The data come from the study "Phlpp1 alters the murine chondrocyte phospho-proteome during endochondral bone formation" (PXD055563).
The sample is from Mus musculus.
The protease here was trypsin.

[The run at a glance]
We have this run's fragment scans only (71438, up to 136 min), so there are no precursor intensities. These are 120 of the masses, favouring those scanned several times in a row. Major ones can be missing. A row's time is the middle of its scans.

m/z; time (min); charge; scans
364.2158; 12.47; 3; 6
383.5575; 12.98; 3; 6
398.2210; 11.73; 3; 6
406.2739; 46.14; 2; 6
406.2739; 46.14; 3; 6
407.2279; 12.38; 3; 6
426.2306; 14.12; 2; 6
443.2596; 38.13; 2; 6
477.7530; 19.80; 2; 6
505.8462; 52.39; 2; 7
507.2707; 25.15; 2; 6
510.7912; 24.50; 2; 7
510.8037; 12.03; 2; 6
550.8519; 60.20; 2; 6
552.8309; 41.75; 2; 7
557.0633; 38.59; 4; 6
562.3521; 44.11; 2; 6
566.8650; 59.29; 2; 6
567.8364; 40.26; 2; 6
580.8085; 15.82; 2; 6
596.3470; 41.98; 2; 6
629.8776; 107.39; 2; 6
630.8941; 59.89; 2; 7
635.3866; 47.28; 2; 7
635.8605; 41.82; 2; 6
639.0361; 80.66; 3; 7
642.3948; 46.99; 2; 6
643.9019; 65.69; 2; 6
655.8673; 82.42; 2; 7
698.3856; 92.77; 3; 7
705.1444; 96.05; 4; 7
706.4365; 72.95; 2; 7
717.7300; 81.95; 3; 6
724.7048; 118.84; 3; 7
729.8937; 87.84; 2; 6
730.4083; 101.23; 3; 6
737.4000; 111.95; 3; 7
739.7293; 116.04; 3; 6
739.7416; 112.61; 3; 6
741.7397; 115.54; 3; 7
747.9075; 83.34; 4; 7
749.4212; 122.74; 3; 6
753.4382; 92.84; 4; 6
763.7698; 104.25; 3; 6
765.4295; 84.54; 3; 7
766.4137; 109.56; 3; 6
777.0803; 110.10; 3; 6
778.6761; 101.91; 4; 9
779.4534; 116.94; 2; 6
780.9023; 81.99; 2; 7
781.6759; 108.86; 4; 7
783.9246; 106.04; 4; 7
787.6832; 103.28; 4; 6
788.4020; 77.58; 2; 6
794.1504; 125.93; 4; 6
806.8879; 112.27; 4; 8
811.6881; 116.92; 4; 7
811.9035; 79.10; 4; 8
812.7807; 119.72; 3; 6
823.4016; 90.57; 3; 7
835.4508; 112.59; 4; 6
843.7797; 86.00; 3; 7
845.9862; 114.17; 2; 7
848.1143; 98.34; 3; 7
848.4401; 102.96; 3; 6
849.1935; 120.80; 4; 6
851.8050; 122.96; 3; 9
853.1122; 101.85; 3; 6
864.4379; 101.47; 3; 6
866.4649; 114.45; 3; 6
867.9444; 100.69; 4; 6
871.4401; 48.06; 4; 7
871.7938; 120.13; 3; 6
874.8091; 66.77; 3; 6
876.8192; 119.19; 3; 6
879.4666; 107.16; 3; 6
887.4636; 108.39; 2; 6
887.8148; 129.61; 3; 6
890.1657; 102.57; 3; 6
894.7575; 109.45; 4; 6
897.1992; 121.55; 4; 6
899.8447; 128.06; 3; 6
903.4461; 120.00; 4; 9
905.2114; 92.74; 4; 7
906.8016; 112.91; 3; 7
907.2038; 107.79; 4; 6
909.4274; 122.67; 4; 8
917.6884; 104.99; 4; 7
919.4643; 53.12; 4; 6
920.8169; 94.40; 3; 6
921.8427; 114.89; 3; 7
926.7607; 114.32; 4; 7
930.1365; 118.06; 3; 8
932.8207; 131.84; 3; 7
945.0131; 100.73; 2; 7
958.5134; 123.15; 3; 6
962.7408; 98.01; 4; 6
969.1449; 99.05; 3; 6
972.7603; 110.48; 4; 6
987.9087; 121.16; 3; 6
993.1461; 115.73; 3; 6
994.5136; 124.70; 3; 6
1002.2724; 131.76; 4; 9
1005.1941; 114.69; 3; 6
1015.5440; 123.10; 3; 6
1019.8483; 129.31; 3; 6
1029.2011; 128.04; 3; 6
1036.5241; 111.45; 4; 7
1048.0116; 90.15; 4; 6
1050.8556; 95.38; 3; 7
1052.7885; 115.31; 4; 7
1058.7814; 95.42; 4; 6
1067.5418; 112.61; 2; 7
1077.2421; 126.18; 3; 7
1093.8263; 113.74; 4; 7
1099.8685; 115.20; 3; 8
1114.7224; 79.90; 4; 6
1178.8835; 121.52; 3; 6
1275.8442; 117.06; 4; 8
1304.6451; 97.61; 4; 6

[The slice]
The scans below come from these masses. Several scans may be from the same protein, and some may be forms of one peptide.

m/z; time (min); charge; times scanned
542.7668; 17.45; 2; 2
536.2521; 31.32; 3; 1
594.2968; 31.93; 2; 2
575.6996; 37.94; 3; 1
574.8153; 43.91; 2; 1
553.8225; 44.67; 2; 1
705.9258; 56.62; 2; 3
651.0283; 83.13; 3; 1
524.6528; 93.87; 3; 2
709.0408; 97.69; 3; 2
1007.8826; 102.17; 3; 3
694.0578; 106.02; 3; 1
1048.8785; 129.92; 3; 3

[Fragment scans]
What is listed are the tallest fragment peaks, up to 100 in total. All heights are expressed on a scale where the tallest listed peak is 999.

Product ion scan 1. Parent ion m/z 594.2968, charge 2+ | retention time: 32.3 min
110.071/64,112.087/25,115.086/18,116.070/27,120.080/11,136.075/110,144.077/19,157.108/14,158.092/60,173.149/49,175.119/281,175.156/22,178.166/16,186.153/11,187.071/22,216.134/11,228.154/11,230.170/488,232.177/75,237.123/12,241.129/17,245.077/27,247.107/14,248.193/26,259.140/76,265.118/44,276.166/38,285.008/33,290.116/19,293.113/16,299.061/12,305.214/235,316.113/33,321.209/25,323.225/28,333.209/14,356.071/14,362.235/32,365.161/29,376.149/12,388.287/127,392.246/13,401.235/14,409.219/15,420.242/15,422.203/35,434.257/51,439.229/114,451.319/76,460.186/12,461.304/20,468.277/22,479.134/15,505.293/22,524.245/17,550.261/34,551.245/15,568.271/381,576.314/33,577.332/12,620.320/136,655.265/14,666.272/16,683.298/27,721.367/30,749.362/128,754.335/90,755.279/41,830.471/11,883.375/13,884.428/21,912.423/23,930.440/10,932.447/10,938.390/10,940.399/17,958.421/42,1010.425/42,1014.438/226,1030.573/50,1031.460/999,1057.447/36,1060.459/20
Sequence: [+304.2071]-EADEYTR, 0.99
From: Teneurin-3 (Tenm3, Q9WTS6)
Fragment annotation: 112.09 -> imm R-NH3, 136.08 -> imm Y, 157.11 -> y1-H2O, 158.09 -> y1-NH3, 175.12 -> y1, 259.14 -> y2-NH3, 276.17 -> y2, 305.21 -> cleaved tag, 316.11 -> internal ADE, 422.20 -> y3-NH3, 434.26 -> b1, 439.23 -> y3, 505.29 -> b2, 550.26 -> y4-H2O, 551.25 -> y4-NH3, 568.27 -> y4, 620.32 -> b3, 666.27 -> y5-NH3, 683.30 -> y5, 721.37 -> a4, 749.36 -> b4, 754.34 -> y6, 884.43 -> a5, 912.42 -> b5

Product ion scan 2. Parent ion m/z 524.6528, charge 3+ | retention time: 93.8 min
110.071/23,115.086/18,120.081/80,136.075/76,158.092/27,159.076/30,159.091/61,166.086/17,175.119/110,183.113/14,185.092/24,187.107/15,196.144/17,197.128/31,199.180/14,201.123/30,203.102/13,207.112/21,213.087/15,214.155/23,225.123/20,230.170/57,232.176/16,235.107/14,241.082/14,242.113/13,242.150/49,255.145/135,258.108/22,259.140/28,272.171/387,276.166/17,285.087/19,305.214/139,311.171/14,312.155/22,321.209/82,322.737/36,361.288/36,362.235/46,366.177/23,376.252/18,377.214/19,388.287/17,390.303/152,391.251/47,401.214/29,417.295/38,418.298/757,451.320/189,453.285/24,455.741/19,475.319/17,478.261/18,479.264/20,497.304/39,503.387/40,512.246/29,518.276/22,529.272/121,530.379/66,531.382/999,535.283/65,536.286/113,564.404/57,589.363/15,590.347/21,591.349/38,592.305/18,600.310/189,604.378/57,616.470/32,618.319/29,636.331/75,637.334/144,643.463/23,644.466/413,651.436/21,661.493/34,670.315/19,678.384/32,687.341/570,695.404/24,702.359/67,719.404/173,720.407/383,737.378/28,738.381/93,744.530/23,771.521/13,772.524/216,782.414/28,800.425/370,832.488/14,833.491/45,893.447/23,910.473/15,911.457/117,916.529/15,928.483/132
Sequence: [+304.2071]-IIIQLSAQEPR, 0.99
From: Alpha-mannosidase 2 (Man2a1, P27046)
Fragment annotation: 158.09 -> y1-NH3, 159.08 -> internal SA, 175.12 -> y1, 183.11 -> internal LS-H2O, 201.12 -> internal LS, 214.16 -> internal IQ-CO, 242.15 -> internal IQ, 255.15 -> y2-NH3, 258.11 -> internal QE, 272.17 -> y2, 305.21 -> cleaved tag, 390.30 -> a1, 401.21 -> y3, 418.30 -> b1, 455.74 -> y8-H2O++, 503.39 -> a2, 512.25 -> y4-NH3, 529.27 -> y4, 531.38 -> b2, 600.31 -> y5, 616.47 -> a3, 644.47 -> b3, 670.32 -> y6-NH3, 687.34 -> y6, 744.53 -> a4, 772.52 -> b4, 782.41 -> y7-H2O, 800.43 -> y7, 910.47 -> y8-H2O, 911.46 -> y8-NH3, 928.48 -> y8
Further peaks fit a co-eluting peptide: [+304.2071]-LWDLTTGTTTR (3+, m/z 523.62): 276.17 -> y2, 377.21 -> y3, 478.26 -> y4, 535.28 -> y5, 604.38 -> b2, 636.33 -> y6, 719.40 -> b3, 737.38 -> y7, 832.49 -> b4

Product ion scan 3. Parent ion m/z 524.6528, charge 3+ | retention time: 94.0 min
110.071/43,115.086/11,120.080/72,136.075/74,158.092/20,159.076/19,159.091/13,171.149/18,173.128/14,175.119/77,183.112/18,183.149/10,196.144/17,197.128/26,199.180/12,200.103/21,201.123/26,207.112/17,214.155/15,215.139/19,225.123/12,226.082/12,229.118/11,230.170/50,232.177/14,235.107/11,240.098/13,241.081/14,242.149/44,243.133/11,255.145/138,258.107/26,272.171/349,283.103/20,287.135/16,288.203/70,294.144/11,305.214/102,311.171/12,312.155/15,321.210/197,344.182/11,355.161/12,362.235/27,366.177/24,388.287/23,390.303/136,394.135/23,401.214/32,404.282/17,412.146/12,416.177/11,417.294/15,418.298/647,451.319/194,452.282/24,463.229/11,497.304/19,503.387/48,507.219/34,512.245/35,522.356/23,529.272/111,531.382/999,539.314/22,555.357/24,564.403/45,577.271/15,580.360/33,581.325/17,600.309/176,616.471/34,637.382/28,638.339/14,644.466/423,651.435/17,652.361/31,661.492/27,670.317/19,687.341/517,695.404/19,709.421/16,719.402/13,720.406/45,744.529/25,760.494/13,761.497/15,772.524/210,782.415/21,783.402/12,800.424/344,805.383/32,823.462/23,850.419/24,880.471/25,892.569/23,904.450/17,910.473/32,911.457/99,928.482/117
The same precursor as scan 2 and at about the same time. The peaks in common include that scan's y1, y2, y3, y4, y5, y6, y7 and y8.
Sequence: [+304.2071]-IIIQLSAQEPR, 0.99
From: Alpha-mannosidase 2 (Man2a1, P27046)
Fragment annotation: 158.09 -> y1-NH3, 159.08 -> internal SA, 173.13 -> internal LS-CO, 175.12 -> y1, 183.11 -> internal LS-H2O, 200.10 -> internal AQ, 201.12 -> internal LS, 214.16 -> internal IQ-CO, 240.10 -> internal QE-H2O, 242.15 -> internal IQ, 255.15 -> y2-NH3, 258.11 -> internal QE, 272.17 -> y2, 287.14 -> internal SAQ, 305.21 -> cleaved tag, 355.16 -> internal QEP, 390.30 -> a1, 401.21 -> y3, 416.18 -> internal SAQE, 418.30 -> b1, 503.39 -> a2, 512.25 -> y4-NH3, 529.27 -> y4, 531.38 -> b2, 600.31 -> y5, 616.47 -> a3, 644.47 -> b3, 670.32 -> y6-NH3, 687.34 -> y6, 744.53 -> a4, 772.52 -> b4, 782.42 -> y7-H2O, 783.40 -> y7-NH3, 800.42 -> y7, 910.47 -> y8-H2O, 911.46 -> y8-NH3, 928.48 -> y8

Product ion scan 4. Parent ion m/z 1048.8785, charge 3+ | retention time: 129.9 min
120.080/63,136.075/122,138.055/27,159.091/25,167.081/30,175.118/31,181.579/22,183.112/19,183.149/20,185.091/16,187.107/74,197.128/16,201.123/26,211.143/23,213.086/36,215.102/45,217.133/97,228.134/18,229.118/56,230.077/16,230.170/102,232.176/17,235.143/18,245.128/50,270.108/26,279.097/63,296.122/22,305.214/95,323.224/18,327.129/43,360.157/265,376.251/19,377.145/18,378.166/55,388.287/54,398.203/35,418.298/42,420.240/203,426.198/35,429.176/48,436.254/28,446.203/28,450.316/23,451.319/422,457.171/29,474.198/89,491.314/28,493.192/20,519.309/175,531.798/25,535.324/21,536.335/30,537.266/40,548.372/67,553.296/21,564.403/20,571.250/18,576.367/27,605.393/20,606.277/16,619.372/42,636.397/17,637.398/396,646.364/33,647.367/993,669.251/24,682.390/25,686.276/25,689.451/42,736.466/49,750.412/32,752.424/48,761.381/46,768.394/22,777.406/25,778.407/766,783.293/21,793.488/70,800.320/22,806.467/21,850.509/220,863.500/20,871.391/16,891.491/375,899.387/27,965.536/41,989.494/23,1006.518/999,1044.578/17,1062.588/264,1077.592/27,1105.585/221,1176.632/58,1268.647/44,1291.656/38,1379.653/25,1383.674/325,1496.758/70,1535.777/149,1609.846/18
Sequence: [+304.2071]-DVQMLDVYDLIPFDNPDGGVWK[+304.2071], 0.99
From: Alpha-mannosidase 2 (Man2a1, P27046)
Fragment annotation: 120.08 -> imm F, 136.08 -> imm Y, 159.09 -> imm W, 183.15 -> internal IP-CO, 185.09 -> internal PD-CO, 187.11 -> internal DV-CO, 201.12 -> internal LD-CO, 211.14 -> internal IP, 213.09 -> internal PD, 215.10 -> internal DV, 217.13 -> internal PF-CO, 228.13 -> internal VQ, 229.12 -> internal LD, 230.08 -> internal DN, 245.13 -> internal PF, 270.11 -> internal PDG, 279.10 -> internal YD, 305.21 -> cleaved tag, 327.13 -> internal DNP, 360.16 -> internal MLD, 377.15 -> internal FDN, 378.17 -> internal DVY, 420.24 -> b1, 426.20 -> internal PDGGV, 451.32 -> y1, 474.20 -> internal PFDN, 491.31 -> a2, 493.19 -> internal DVYD, 519.31 -> b2, 531.80 -> y7++, 571.25 -> internal PFDNP, 619.37 -> a3, 637.40 -> y2, 647.37 -> b3, 686.28 -> internal PFDNPD, 736.47 -> y3, 750.41 -> a4, 761.38 -> b4-NH3, 768.39 -> y11++, 778.41 -> b4, 793.49 -> y4, 850.51 -> y5, 863.50 -> a5, 891.49 -> b5, 965.54 -> y6, 989.49 -> b6-NH3, 1006.52 -> b6, 1044.58 -> y7-H2O, 1062.59 -> y7, 1077.59 -> a7, 1105.59 -> b7, 1176.63 -> y8, 1268.65 -> b8, 1291.66 -> y9, 1383.67 -> b9, 1496.76 -> b10, 1535.78 -> y11, 1609.85 -> b11

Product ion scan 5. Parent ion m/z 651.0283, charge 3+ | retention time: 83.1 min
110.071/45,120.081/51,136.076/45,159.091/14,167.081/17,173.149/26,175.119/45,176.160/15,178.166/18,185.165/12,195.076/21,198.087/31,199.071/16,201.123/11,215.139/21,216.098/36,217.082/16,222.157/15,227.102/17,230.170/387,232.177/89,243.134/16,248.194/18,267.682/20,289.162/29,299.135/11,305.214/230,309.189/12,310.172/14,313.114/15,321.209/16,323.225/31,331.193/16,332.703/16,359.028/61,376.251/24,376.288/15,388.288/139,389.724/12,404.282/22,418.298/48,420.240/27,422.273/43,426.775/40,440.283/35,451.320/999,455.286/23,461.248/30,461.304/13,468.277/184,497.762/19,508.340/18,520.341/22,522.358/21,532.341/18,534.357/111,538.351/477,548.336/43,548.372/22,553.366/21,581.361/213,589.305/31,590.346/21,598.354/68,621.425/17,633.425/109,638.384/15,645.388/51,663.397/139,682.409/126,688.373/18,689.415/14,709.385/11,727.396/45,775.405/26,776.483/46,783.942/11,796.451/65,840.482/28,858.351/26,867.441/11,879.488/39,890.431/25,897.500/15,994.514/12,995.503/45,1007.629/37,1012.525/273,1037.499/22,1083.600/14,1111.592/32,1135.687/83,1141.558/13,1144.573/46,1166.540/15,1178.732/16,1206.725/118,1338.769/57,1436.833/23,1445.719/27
Sequence: [+304.2071]-YITNTDVLEM[+15.9949]K[+304.2071], 0.99
From: Transmembrane emp24 domain-containing protein 5 (Tmed5, Q9CXE7)
Fragment annotation: 136.08 -> imm Y, 305.21 -> cleaved tag, 440.28 -> a1, 451.32 -> y1, 468.28 -> b1, 534.36 -> y2-CH4SO, 553.37 -> a2, 581.36 -> b2, 598.35 -> y2, 663.40 -> y3-CH4SO, 682.41 -> b3, 709.39 -> y3-H2O, 727.40 -> y3, 776.48 -> y4-CH4SO, 796.45 -> b4, 840.48 -> y4, 879.49 -> b5-H2O, 897.50 -> b5, 994.51 -> b6-H2O, 995.50 -> b6-NH3, 1012.53 -> b6, 1083.60 -> a7, 1111.59 -> b7

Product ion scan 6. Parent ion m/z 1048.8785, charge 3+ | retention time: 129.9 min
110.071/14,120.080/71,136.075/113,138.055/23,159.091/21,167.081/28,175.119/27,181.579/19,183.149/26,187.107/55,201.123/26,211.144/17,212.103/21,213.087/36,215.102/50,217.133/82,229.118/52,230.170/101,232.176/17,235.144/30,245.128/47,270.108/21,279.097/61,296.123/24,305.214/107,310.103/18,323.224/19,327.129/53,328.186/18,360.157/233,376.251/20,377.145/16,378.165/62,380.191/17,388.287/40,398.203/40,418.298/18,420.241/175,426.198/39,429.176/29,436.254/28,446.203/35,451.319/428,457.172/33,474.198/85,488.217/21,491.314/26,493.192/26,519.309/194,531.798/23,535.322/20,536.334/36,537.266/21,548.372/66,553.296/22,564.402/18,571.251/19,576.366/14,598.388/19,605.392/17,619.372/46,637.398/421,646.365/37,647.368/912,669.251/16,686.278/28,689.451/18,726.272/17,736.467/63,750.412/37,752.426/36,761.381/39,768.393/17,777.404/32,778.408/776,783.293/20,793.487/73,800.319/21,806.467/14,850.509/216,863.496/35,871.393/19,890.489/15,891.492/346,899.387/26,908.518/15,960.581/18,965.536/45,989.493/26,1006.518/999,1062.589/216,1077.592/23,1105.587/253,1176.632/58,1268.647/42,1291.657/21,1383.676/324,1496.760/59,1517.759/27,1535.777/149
The same precursor as scan 4 and at about the same time. Shared peaks include scan 4's y5, y6, y7, y7++, y8, y9, y11 and y11++.
Sequence: [+304.2071]-DVQMLDVYDLIPFDNPDGGVWK[+304.2071], 0.99
From: Alpha-mannosidase 2 (Man2a1, P27046)
Fragment annotation: 120.08 -> imm F, 136.08 -> imm Y, 159.09 -> imm W, 183.15 -> internal IP-CO, 187.11 -> internal DV-CO, 201.12 -> internal LD-CO, 211.14 -> internal IP, 212.10 -> internal NP, 213.09 -> internal PD, 215.10 -> internal DV, 217.13 -> internal PF-CO, 229.12 -> internal LD, 245.13 -> internal PF, 270.11 -> internal PDG, 279.10 -> internal YD, 305.21 -> cleaved tag, 327.13 -> internal DNP, 328.19 -> internal LDV, 360.16 -> internal MLD, 377.15 -> internal FDN, 378.17 -> internal DVY, 420.24 -> b1, 426.20 -> internal PDGGV, 451.32 -> y1, 474.20 -> internal PFDN, 488.22 -> internal QMLD, 491.31 -> a2, 493.19 -> internal DVYD, 519.31 -> b2, 531.80 -> y7++, 571.25 -> internal PFDNP, 619.37 -> a3, 637.40 -> y2, 647.37 -> b3, 686.28 -> internal PFDNPD, 736.47 -> y3, 750.41 -> a4, 761.38 -> b4-NH3, 768.39 -> y11++, 778.41 -> b4, 793.49 -> y4, 850.51 -> y5, 863.50 -> a5, 891.49 -> b5, 965.54 -> y6, 989.49 -> b6-NH3, 1006.52 -> b6, 1062.59 -> y7, 1077.59 -> a7, 1105.59 -> b7, 1176.63 -> y8, 1268.65 -> b8, 1291.66 -> y9, 1383.68 -> b9, 1496.76 -> b10, 1517.76 -> y11-H2O, 1535.78 -> y11

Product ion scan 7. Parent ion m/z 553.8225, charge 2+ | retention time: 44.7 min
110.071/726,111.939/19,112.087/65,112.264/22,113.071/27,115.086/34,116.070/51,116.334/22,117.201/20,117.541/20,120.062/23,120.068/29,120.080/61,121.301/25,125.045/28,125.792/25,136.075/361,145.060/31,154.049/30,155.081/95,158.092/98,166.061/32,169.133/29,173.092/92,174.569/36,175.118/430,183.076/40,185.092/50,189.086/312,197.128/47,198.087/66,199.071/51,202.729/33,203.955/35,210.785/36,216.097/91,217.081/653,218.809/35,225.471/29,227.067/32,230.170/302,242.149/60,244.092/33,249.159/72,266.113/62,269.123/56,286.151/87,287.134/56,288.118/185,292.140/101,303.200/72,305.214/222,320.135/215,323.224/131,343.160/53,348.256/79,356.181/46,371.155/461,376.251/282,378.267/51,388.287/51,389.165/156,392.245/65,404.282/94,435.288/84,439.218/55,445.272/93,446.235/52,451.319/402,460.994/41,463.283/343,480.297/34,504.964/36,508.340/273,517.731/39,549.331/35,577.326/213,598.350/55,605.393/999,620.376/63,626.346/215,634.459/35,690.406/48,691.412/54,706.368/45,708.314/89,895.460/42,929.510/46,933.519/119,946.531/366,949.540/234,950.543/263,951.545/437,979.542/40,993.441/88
Sequence: SEATIPGK[+304.2071], 0.99
From: Leydig cell tumor 10 kDa protein homolog (D8Ertd738e, Q8R1F0)
Fragment annotation: 189.09 -> a2, 199.07 -> b2-H2O, 217.08 -> b2, 288.12 -> b3, 305.21 -> cleaved tag, 371.16 -> b4-H2O, 389.17 -> b4, 451.32 -> y1, 508.34 -> y2, 605.39 -> y3

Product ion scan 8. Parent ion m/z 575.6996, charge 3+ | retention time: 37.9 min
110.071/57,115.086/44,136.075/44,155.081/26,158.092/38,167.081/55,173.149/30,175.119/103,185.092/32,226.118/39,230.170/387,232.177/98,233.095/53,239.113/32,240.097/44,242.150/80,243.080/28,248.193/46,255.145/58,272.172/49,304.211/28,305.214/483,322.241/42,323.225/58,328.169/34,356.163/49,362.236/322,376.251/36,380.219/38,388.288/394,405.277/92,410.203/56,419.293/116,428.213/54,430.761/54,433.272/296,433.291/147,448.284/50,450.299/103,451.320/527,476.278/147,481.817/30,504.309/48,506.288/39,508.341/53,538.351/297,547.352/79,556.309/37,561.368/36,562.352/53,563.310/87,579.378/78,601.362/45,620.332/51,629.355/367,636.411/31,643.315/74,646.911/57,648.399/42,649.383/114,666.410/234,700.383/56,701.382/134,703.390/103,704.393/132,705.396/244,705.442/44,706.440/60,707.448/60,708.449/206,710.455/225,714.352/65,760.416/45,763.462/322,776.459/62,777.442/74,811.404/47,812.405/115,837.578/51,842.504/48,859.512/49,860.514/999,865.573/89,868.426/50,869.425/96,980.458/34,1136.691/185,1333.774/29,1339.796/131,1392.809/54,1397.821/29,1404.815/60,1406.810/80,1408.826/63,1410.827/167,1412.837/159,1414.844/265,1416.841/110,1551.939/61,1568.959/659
Sequence: [+304.2071]-QK[+304.2071]PPSQK[+304.2071], 0.99
From: RNA-binding protein 15 (Rbm15, Q0VBL3)
Fragment annotation: 305.21 -> cleaved tag, 405.28 -> a1, 410.20 -> internal PPSQ, 430.76 -> y5++, 433.27 -> b1, 433.29 -> b2++, 451.32 -> y1, 481.82 -> b3++, 561.37 -> y2-H2O, 562.35 -> y2-NH3, 579.38 -> y2, 646.91 -> y6++, 648.40 -> y3-H2O, 649.38 -> y3-NH3, 666.41 -> y3, 763.46 -> y4, 837.58 -> a2, 842.50 -> y5-H2O, 860.51 -> y5, 865.57 -> b2

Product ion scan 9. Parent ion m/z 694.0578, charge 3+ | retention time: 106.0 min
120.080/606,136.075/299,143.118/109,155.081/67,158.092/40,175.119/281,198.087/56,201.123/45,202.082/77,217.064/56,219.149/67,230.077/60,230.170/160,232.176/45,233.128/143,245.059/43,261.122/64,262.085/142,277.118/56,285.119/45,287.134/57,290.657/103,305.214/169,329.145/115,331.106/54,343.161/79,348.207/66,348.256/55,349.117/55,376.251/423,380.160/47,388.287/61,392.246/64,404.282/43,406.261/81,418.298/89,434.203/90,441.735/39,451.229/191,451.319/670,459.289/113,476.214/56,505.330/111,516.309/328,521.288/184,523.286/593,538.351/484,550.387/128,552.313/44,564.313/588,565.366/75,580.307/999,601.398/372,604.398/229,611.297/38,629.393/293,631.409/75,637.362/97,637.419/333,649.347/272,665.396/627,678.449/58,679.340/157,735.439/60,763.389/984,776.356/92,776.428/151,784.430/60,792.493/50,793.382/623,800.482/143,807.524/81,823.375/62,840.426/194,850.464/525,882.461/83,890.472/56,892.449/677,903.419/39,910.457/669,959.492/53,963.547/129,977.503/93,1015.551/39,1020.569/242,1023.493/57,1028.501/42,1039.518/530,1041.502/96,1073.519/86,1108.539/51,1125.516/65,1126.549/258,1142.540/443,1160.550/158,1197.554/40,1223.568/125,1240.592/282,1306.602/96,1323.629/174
Sequence: [+304.2071]-SLVMDIGPYYSVK[+304.2071], 0.99
From: Ribonuclease P protein subunit p40 (Rpp40, Q8R1F9)
Fragment annotation: 136.08 -> imm Y, 305.21 -> cleaved tag, 392.25 -> b1, 451.32 -> y1, 505.33 -> b2, 550.39 -> y2, 604.40 -> b3, 637.42 -> y3, 735.44 -> b4, 800.48 -> y4, 850.46 -> b5, 963.55 -> b6, 1020.57 -> b7

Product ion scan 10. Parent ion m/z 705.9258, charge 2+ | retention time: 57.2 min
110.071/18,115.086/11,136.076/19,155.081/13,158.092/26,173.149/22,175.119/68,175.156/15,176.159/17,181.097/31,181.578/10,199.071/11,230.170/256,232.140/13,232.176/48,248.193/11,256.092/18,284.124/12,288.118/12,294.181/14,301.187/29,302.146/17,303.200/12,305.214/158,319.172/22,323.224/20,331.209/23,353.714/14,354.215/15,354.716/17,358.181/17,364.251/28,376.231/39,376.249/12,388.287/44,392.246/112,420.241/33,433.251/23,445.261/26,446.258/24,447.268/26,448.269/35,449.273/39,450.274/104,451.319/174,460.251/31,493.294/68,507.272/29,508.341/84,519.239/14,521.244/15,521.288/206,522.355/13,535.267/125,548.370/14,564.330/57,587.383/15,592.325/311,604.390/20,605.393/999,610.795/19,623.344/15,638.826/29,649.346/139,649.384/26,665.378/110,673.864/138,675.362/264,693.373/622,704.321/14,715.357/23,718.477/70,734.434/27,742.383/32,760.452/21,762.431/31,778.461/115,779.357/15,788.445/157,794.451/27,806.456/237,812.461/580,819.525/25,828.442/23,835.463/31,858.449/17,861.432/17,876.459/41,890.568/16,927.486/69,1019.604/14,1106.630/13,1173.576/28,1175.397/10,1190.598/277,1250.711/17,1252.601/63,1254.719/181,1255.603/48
Compared with scan 7, the neutral mass is about 304.21 Da heavier. Recurring here: that scan's y1, y2 and y3. Moved by the same mass: scan 7's b2 to 521.29, b3 to 592.33, b4 to 693.37.
Sequence: [+304.2071]-SEATIPGK[+304.2071], 0.99
From: Leydig cell tumor 10 kDa protein homolog (D8Ertd738e, Q8R1F0)
Fragment annotation: 155.08 -> internal PG, 305.21 -> cleaved tag, 364.25 -> a1, 392.25 -> b1, 451.32 -> y1, 493.29 -> a2, 508.34 -> y2, 521.29 -> b2, 564.33 -> a3, 587.38 -> y3-H2O, 592.33 -> b3, 605.39 -> y3, 665.38 -> a4, 675.36 -> b4-H2O, 693.37 -> b4, 718.48 -> y4, 778.46 -> a5, 788.45 -> b5-H2O, 806.46 -> b5, 819.53 -> y5, 890.57 -> y6, 1019.60 -> y7

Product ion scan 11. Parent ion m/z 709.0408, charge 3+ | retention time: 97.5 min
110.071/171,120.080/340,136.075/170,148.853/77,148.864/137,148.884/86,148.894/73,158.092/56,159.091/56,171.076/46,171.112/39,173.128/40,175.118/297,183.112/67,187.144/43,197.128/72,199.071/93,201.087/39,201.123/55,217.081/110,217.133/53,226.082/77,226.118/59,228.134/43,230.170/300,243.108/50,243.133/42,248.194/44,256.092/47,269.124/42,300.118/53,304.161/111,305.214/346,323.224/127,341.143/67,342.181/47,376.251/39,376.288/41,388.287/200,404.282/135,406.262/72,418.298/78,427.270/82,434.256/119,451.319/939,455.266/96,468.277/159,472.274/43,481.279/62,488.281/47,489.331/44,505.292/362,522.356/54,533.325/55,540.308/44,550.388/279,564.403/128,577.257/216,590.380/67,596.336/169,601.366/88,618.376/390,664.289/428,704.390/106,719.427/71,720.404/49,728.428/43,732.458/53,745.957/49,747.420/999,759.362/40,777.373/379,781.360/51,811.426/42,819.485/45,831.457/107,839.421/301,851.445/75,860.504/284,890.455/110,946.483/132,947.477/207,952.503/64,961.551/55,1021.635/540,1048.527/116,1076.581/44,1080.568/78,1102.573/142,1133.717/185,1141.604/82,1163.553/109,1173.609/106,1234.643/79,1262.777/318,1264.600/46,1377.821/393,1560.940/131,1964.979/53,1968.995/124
Sequence: [+304.2071]-YQNELAGVDTELLAER, 0.90
From: Nonsense-mediated mRNA decay factor SMG5 (Smg5, Q6ZPY2)
Fragment annotation: 136.08 -> imm Y, 158.09 -> y1-NH3, 175.12 -> y1, 304.16 -> y2, 305.21 -> cleaved tag, 468.28 -> b1, 488.28 -> y4, 596.34 -> b2, 601.37 -> y5, 811.43 -> a4, 831.46 -> y7, 839.42 -> b4, 946.48 -> y8, 952.50 -> b5, 1080.57 -> b7, 1102.57 -> y10, 1173.61 -> y11
Further peaks fit a co-eluting peptide: [+304.2071]-EALELTDTGLLSGSEER (3+, m/z 708.70): 505.29 -> b2, 577.26 -> y5, 618.38 -> b3, 664.29 -> y6, 747.42 -> b4, 777.37 -> y7, 860.50 -> b5, 890.46 -> y8, 947.48 -> y9, 961.55 -> b6, 1048.53 -> y10, 1076.58 -> b7, 1163.55 -> y11, 1234.64 -> b9, 1264.60 -> y12

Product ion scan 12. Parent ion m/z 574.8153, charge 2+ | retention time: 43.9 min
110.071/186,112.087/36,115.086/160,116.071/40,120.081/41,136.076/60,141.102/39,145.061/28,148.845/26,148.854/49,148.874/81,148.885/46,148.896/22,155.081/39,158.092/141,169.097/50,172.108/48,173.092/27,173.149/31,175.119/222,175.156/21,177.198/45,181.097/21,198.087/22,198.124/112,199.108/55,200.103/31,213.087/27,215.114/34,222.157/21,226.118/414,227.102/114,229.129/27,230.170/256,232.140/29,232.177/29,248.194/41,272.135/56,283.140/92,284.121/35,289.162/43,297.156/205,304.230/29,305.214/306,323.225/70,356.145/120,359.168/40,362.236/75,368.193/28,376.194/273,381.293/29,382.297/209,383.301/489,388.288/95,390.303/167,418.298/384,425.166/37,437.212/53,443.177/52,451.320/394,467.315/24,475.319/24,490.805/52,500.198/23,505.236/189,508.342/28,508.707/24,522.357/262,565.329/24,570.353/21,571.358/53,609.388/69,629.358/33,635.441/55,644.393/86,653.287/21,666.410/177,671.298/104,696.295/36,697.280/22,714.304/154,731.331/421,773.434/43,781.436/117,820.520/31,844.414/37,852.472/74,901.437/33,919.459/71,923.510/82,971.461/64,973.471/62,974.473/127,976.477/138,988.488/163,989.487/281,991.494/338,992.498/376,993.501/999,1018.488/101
Sequence: [+304.2071]-LPEESGGR, 0.99
From: RNA-binding protein 15 (Rbm15, Q0VBL3)
Fragment annotation: 112.09 -> imm R-NH3, 158.09 -> y1-NH3, 175.12 -> y1, 215.11 -> y2-NH3, 232.14 -> y2, 272.14 -> y3-NH3, 289.16 -> y3, 305.21 -> cleaved tag, 356.15 -> internal PEE, 359.17 -> y4-NH3, 376.19 -> y4, 390.30 -> a1, 418.30 -> b1, 443.18 -> internal PEES, 500.20 -> internal PEESG, 505.24 -> y5, 644.39 -> b3, 714.30 -> y7-NH3, 731.33 -> y7, 773.43 -> b4

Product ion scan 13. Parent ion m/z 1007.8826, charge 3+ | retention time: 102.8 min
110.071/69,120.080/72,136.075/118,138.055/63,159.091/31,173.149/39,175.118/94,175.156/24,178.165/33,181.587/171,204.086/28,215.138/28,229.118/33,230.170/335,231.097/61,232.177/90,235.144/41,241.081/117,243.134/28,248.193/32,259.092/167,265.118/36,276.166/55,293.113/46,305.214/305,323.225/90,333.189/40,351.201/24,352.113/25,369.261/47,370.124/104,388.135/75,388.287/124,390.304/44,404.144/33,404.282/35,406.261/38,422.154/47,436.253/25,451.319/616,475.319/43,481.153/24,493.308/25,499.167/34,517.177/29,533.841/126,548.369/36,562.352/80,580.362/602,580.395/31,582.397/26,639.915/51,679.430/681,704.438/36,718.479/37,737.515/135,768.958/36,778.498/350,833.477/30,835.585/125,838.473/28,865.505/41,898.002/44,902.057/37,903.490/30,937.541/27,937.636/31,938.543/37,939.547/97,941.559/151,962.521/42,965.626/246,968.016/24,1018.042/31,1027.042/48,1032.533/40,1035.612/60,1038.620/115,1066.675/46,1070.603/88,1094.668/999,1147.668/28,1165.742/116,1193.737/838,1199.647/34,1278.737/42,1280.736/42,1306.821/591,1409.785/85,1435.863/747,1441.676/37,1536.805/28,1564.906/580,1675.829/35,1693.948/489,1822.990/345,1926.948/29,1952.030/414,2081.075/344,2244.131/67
Sequence: [+304.2071]-K[+304.2071]VEEVLEEEEEEYVVEK[+304.2071], 0.99
From: Chromobox protein homolog 1 (Cbx1, P83917)
Fragment annotation: 136.08 -> imm Y, 215.14 -> internal LE-CO, 229.12 -> internal VE, 231.10 -> internal EE-CO, 241.08 -> internal EE-H2O, 243.13 -> internal LE, 259.09 -> internal EE, 265.12 -> internal EY-CO, 293.11 -> internal EY, 305.21 -> cleaved tag, 369.26 -> b1++, 370.12 -> internal EEE-H2O, 388.14 -> internal EEE, 404.14 -> internal EEY-H2O, 422.15 -> internal EEY, 451.32 -> y1, 517.18 -> internal EEEE, 562.35 -> y2-H2O, 580.36 -> y2, 679.43 -> y3, 737.52 -> b1, 778.50 -> y4, 838.47 -> b9-H2O++, 903.49 -> b10-NH3++, 937.64 -> a3, 941.56 -> y5, 965.63 -> b3, 968.02 -> b11-NH3++, 1032.53 -> b12-NH3++, 1066.68 -> a4, 1070.60 -> y6, 1094.67 -> b4, 1165.74 -> a5, 1193.74 -> b5, 1199.65 -> y7, 1306.82 -> b6, 1435.86 -> b7, 1564.91 -> b8, 1693.95 -> b9, 1822.99 -> b10, 1952.03 -> b11, 2081.08 -> b12, 2244.13 -> b13

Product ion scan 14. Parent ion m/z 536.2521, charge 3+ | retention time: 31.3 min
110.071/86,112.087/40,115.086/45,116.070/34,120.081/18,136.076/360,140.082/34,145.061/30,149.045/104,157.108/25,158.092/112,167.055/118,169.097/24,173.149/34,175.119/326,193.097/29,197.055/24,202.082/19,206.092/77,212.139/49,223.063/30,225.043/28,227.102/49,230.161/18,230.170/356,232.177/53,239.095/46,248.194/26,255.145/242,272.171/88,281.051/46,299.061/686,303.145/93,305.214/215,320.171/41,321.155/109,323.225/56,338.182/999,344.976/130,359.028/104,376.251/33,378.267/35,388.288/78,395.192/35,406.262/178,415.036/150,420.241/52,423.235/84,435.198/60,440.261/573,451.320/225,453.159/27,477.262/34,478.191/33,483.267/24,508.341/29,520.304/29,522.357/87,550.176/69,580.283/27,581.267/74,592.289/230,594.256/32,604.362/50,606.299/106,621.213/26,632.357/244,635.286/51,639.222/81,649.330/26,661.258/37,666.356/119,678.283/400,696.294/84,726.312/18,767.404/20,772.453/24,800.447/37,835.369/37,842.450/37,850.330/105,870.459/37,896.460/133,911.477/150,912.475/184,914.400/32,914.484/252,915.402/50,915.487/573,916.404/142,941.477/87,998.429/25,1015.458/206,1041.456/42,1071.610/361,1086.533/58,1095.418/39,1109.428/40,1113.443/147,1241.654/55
Sequence: [+304.2071]-DGDYRDQDYR, 0.99
From: RNA-binding protein 10 (Rbm10, Q99KG3)
Fragment annotation: 112.09 -> imm R-NH3, 136.08 -> imm Y, 157.11 -> y1-H2O, 158.09 -> y1-NH3, 175.12 -> y1, 305.21 -> cleaved tag, 320.17 -> y2-H2O, 321.16 -> y2-NH3, 338.18 -> y2, 420.24 -> b1, 435.20 -> y3-H2O, 477.26 -> b2, 581.27 -> y4, 592.29 -> b3, 594.26 -> y9++, 635.29 -> b8++, 678.28 -> y5-H2O, 696.29 -> y5, 835.37 -> y6-NH3, 998.43 -> y7-NH3, 1015.46 -> y7

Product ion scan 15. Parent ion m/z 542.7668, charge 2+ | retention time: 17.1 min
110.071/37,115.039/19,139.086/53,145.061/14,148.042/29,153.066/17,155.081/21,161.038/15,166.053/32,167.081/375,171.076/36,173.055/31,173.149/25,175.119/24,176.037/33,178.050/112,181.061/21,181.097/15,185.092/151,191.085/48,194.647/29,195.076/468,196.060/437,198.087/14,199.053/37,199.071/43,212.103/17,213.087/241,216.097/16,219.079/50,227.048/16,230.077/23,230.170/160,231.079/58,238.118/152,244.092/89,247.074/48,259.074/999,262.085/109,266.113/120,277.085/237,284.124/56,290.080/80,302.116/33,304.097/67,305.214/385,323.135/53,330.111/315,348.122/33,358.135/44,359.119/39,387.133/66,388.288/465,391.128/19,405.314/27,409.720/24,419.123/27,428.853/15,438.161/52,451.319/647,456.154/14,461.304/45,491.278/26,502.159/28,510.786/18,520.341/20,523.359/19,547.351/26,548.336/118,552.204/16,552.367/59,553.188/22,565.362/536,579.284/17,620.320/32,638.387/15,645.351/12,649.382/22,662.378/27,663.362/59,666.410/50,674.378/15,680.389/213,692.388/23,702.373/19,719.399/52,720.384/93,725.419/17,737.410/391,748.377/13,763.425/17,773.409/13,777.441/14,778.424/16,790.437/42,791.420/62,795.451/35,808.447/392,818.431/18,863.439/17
Sequence: [+42.0106]-M[+15.9949]SADGGGK[+304.2071], 0.75
Fragment annotation: 145.06 -> internal DG-CO, 173.06 -> internal DG, 213.09 -> b2-CH4SO, 230.08 -> internal DGG, 244.09 -> internal ADG, 259.07 -> b2-H2O, 277.09 -> b2, 284.12 -> b3-CH4SO, 305.21 -> cleaved tag, 330.11 -> b3-H2O, 348.12 -> b3, 451.32 -> y1, 502.16 -> b5-H2O, 547.35 -> y3-H2O, 548.34 -> y3-NH3, 565.36 -> y3, 719.40 -> y5-H2O, 720.38 -> y5-NH3, 737.41 -> y5, 790.44 -> y6-H2O, 791.42 -> y6-NH3, 808.45 -> y6

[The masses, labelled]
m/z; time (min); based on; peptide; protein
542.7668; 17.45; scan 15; [+42.0106]-M[+15.9949]SADGGGK[+304.2071] (uncertain); -
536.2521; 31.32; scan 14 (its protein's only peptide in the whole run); [+304.2071]-DGDYRDQDYR; Rbm10 (rests on one peptide)
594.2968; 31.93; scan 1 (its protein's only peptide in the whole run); [+304.2071]-EADEYTR; Tenm3 (rests on one peptide)
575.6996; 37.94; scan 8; [+304.2071]-QK[+304.2071]PPSQK[+304.2071]; Rbm15
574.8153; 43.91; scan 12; [+304.2071]-LPEESGGR; Rbm15
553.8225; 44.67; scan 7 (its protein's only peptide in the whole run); SEATIPGK[+304.2071]; D8Ertd738e (rests on one peptide)
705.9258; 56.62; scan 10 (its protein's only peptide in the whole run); [+304.2071]-SEATIPGK[+304.2071]; D8Ertd738e (rests on one peptide)
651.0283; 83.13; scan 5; [+304.2071]-YITNTDVLEM[+15.9949]K[+304.2071]; Tmed5
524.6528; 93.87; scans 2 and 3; [+304.2071]-IIIQLSAQEPR; Man2a1
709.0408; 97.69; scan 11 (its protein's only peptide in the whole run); [+304.2071]-YQNELAGVDTELLAER; Smg5 (rests on one peptide)
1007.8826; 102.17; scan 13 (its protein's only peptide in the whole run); [+304.2071]-K[+304.2071]VEEVLEEEEEEYVVEK[+304.2071]; Cbx1 (rests on one peptide)
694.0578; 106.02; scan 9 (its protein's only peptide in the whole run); [+304.2071]-SLVMDIGPYYSVK[+304.2071]; Rpp40 (rests on one peptide)
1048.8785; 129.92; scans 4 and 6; [+304.2071]-DVQMLDVYDLIPFDNPDGGVWK[+304.2071]; Man2a1

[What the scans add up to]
- Scans 2, 3, 4 and 6: 2 peptides of Alpha-mannosidase 2 (Man2a1, P27046). These scans cover residues 127-148 and 638-648 of its 1150 residues.
- Scans 8 and 12: 2 peptides of RNA-binding protein 15 (Rbm15, Q0VBL3). These scans cover residues 643-650 and 764-770 of its 962 residues.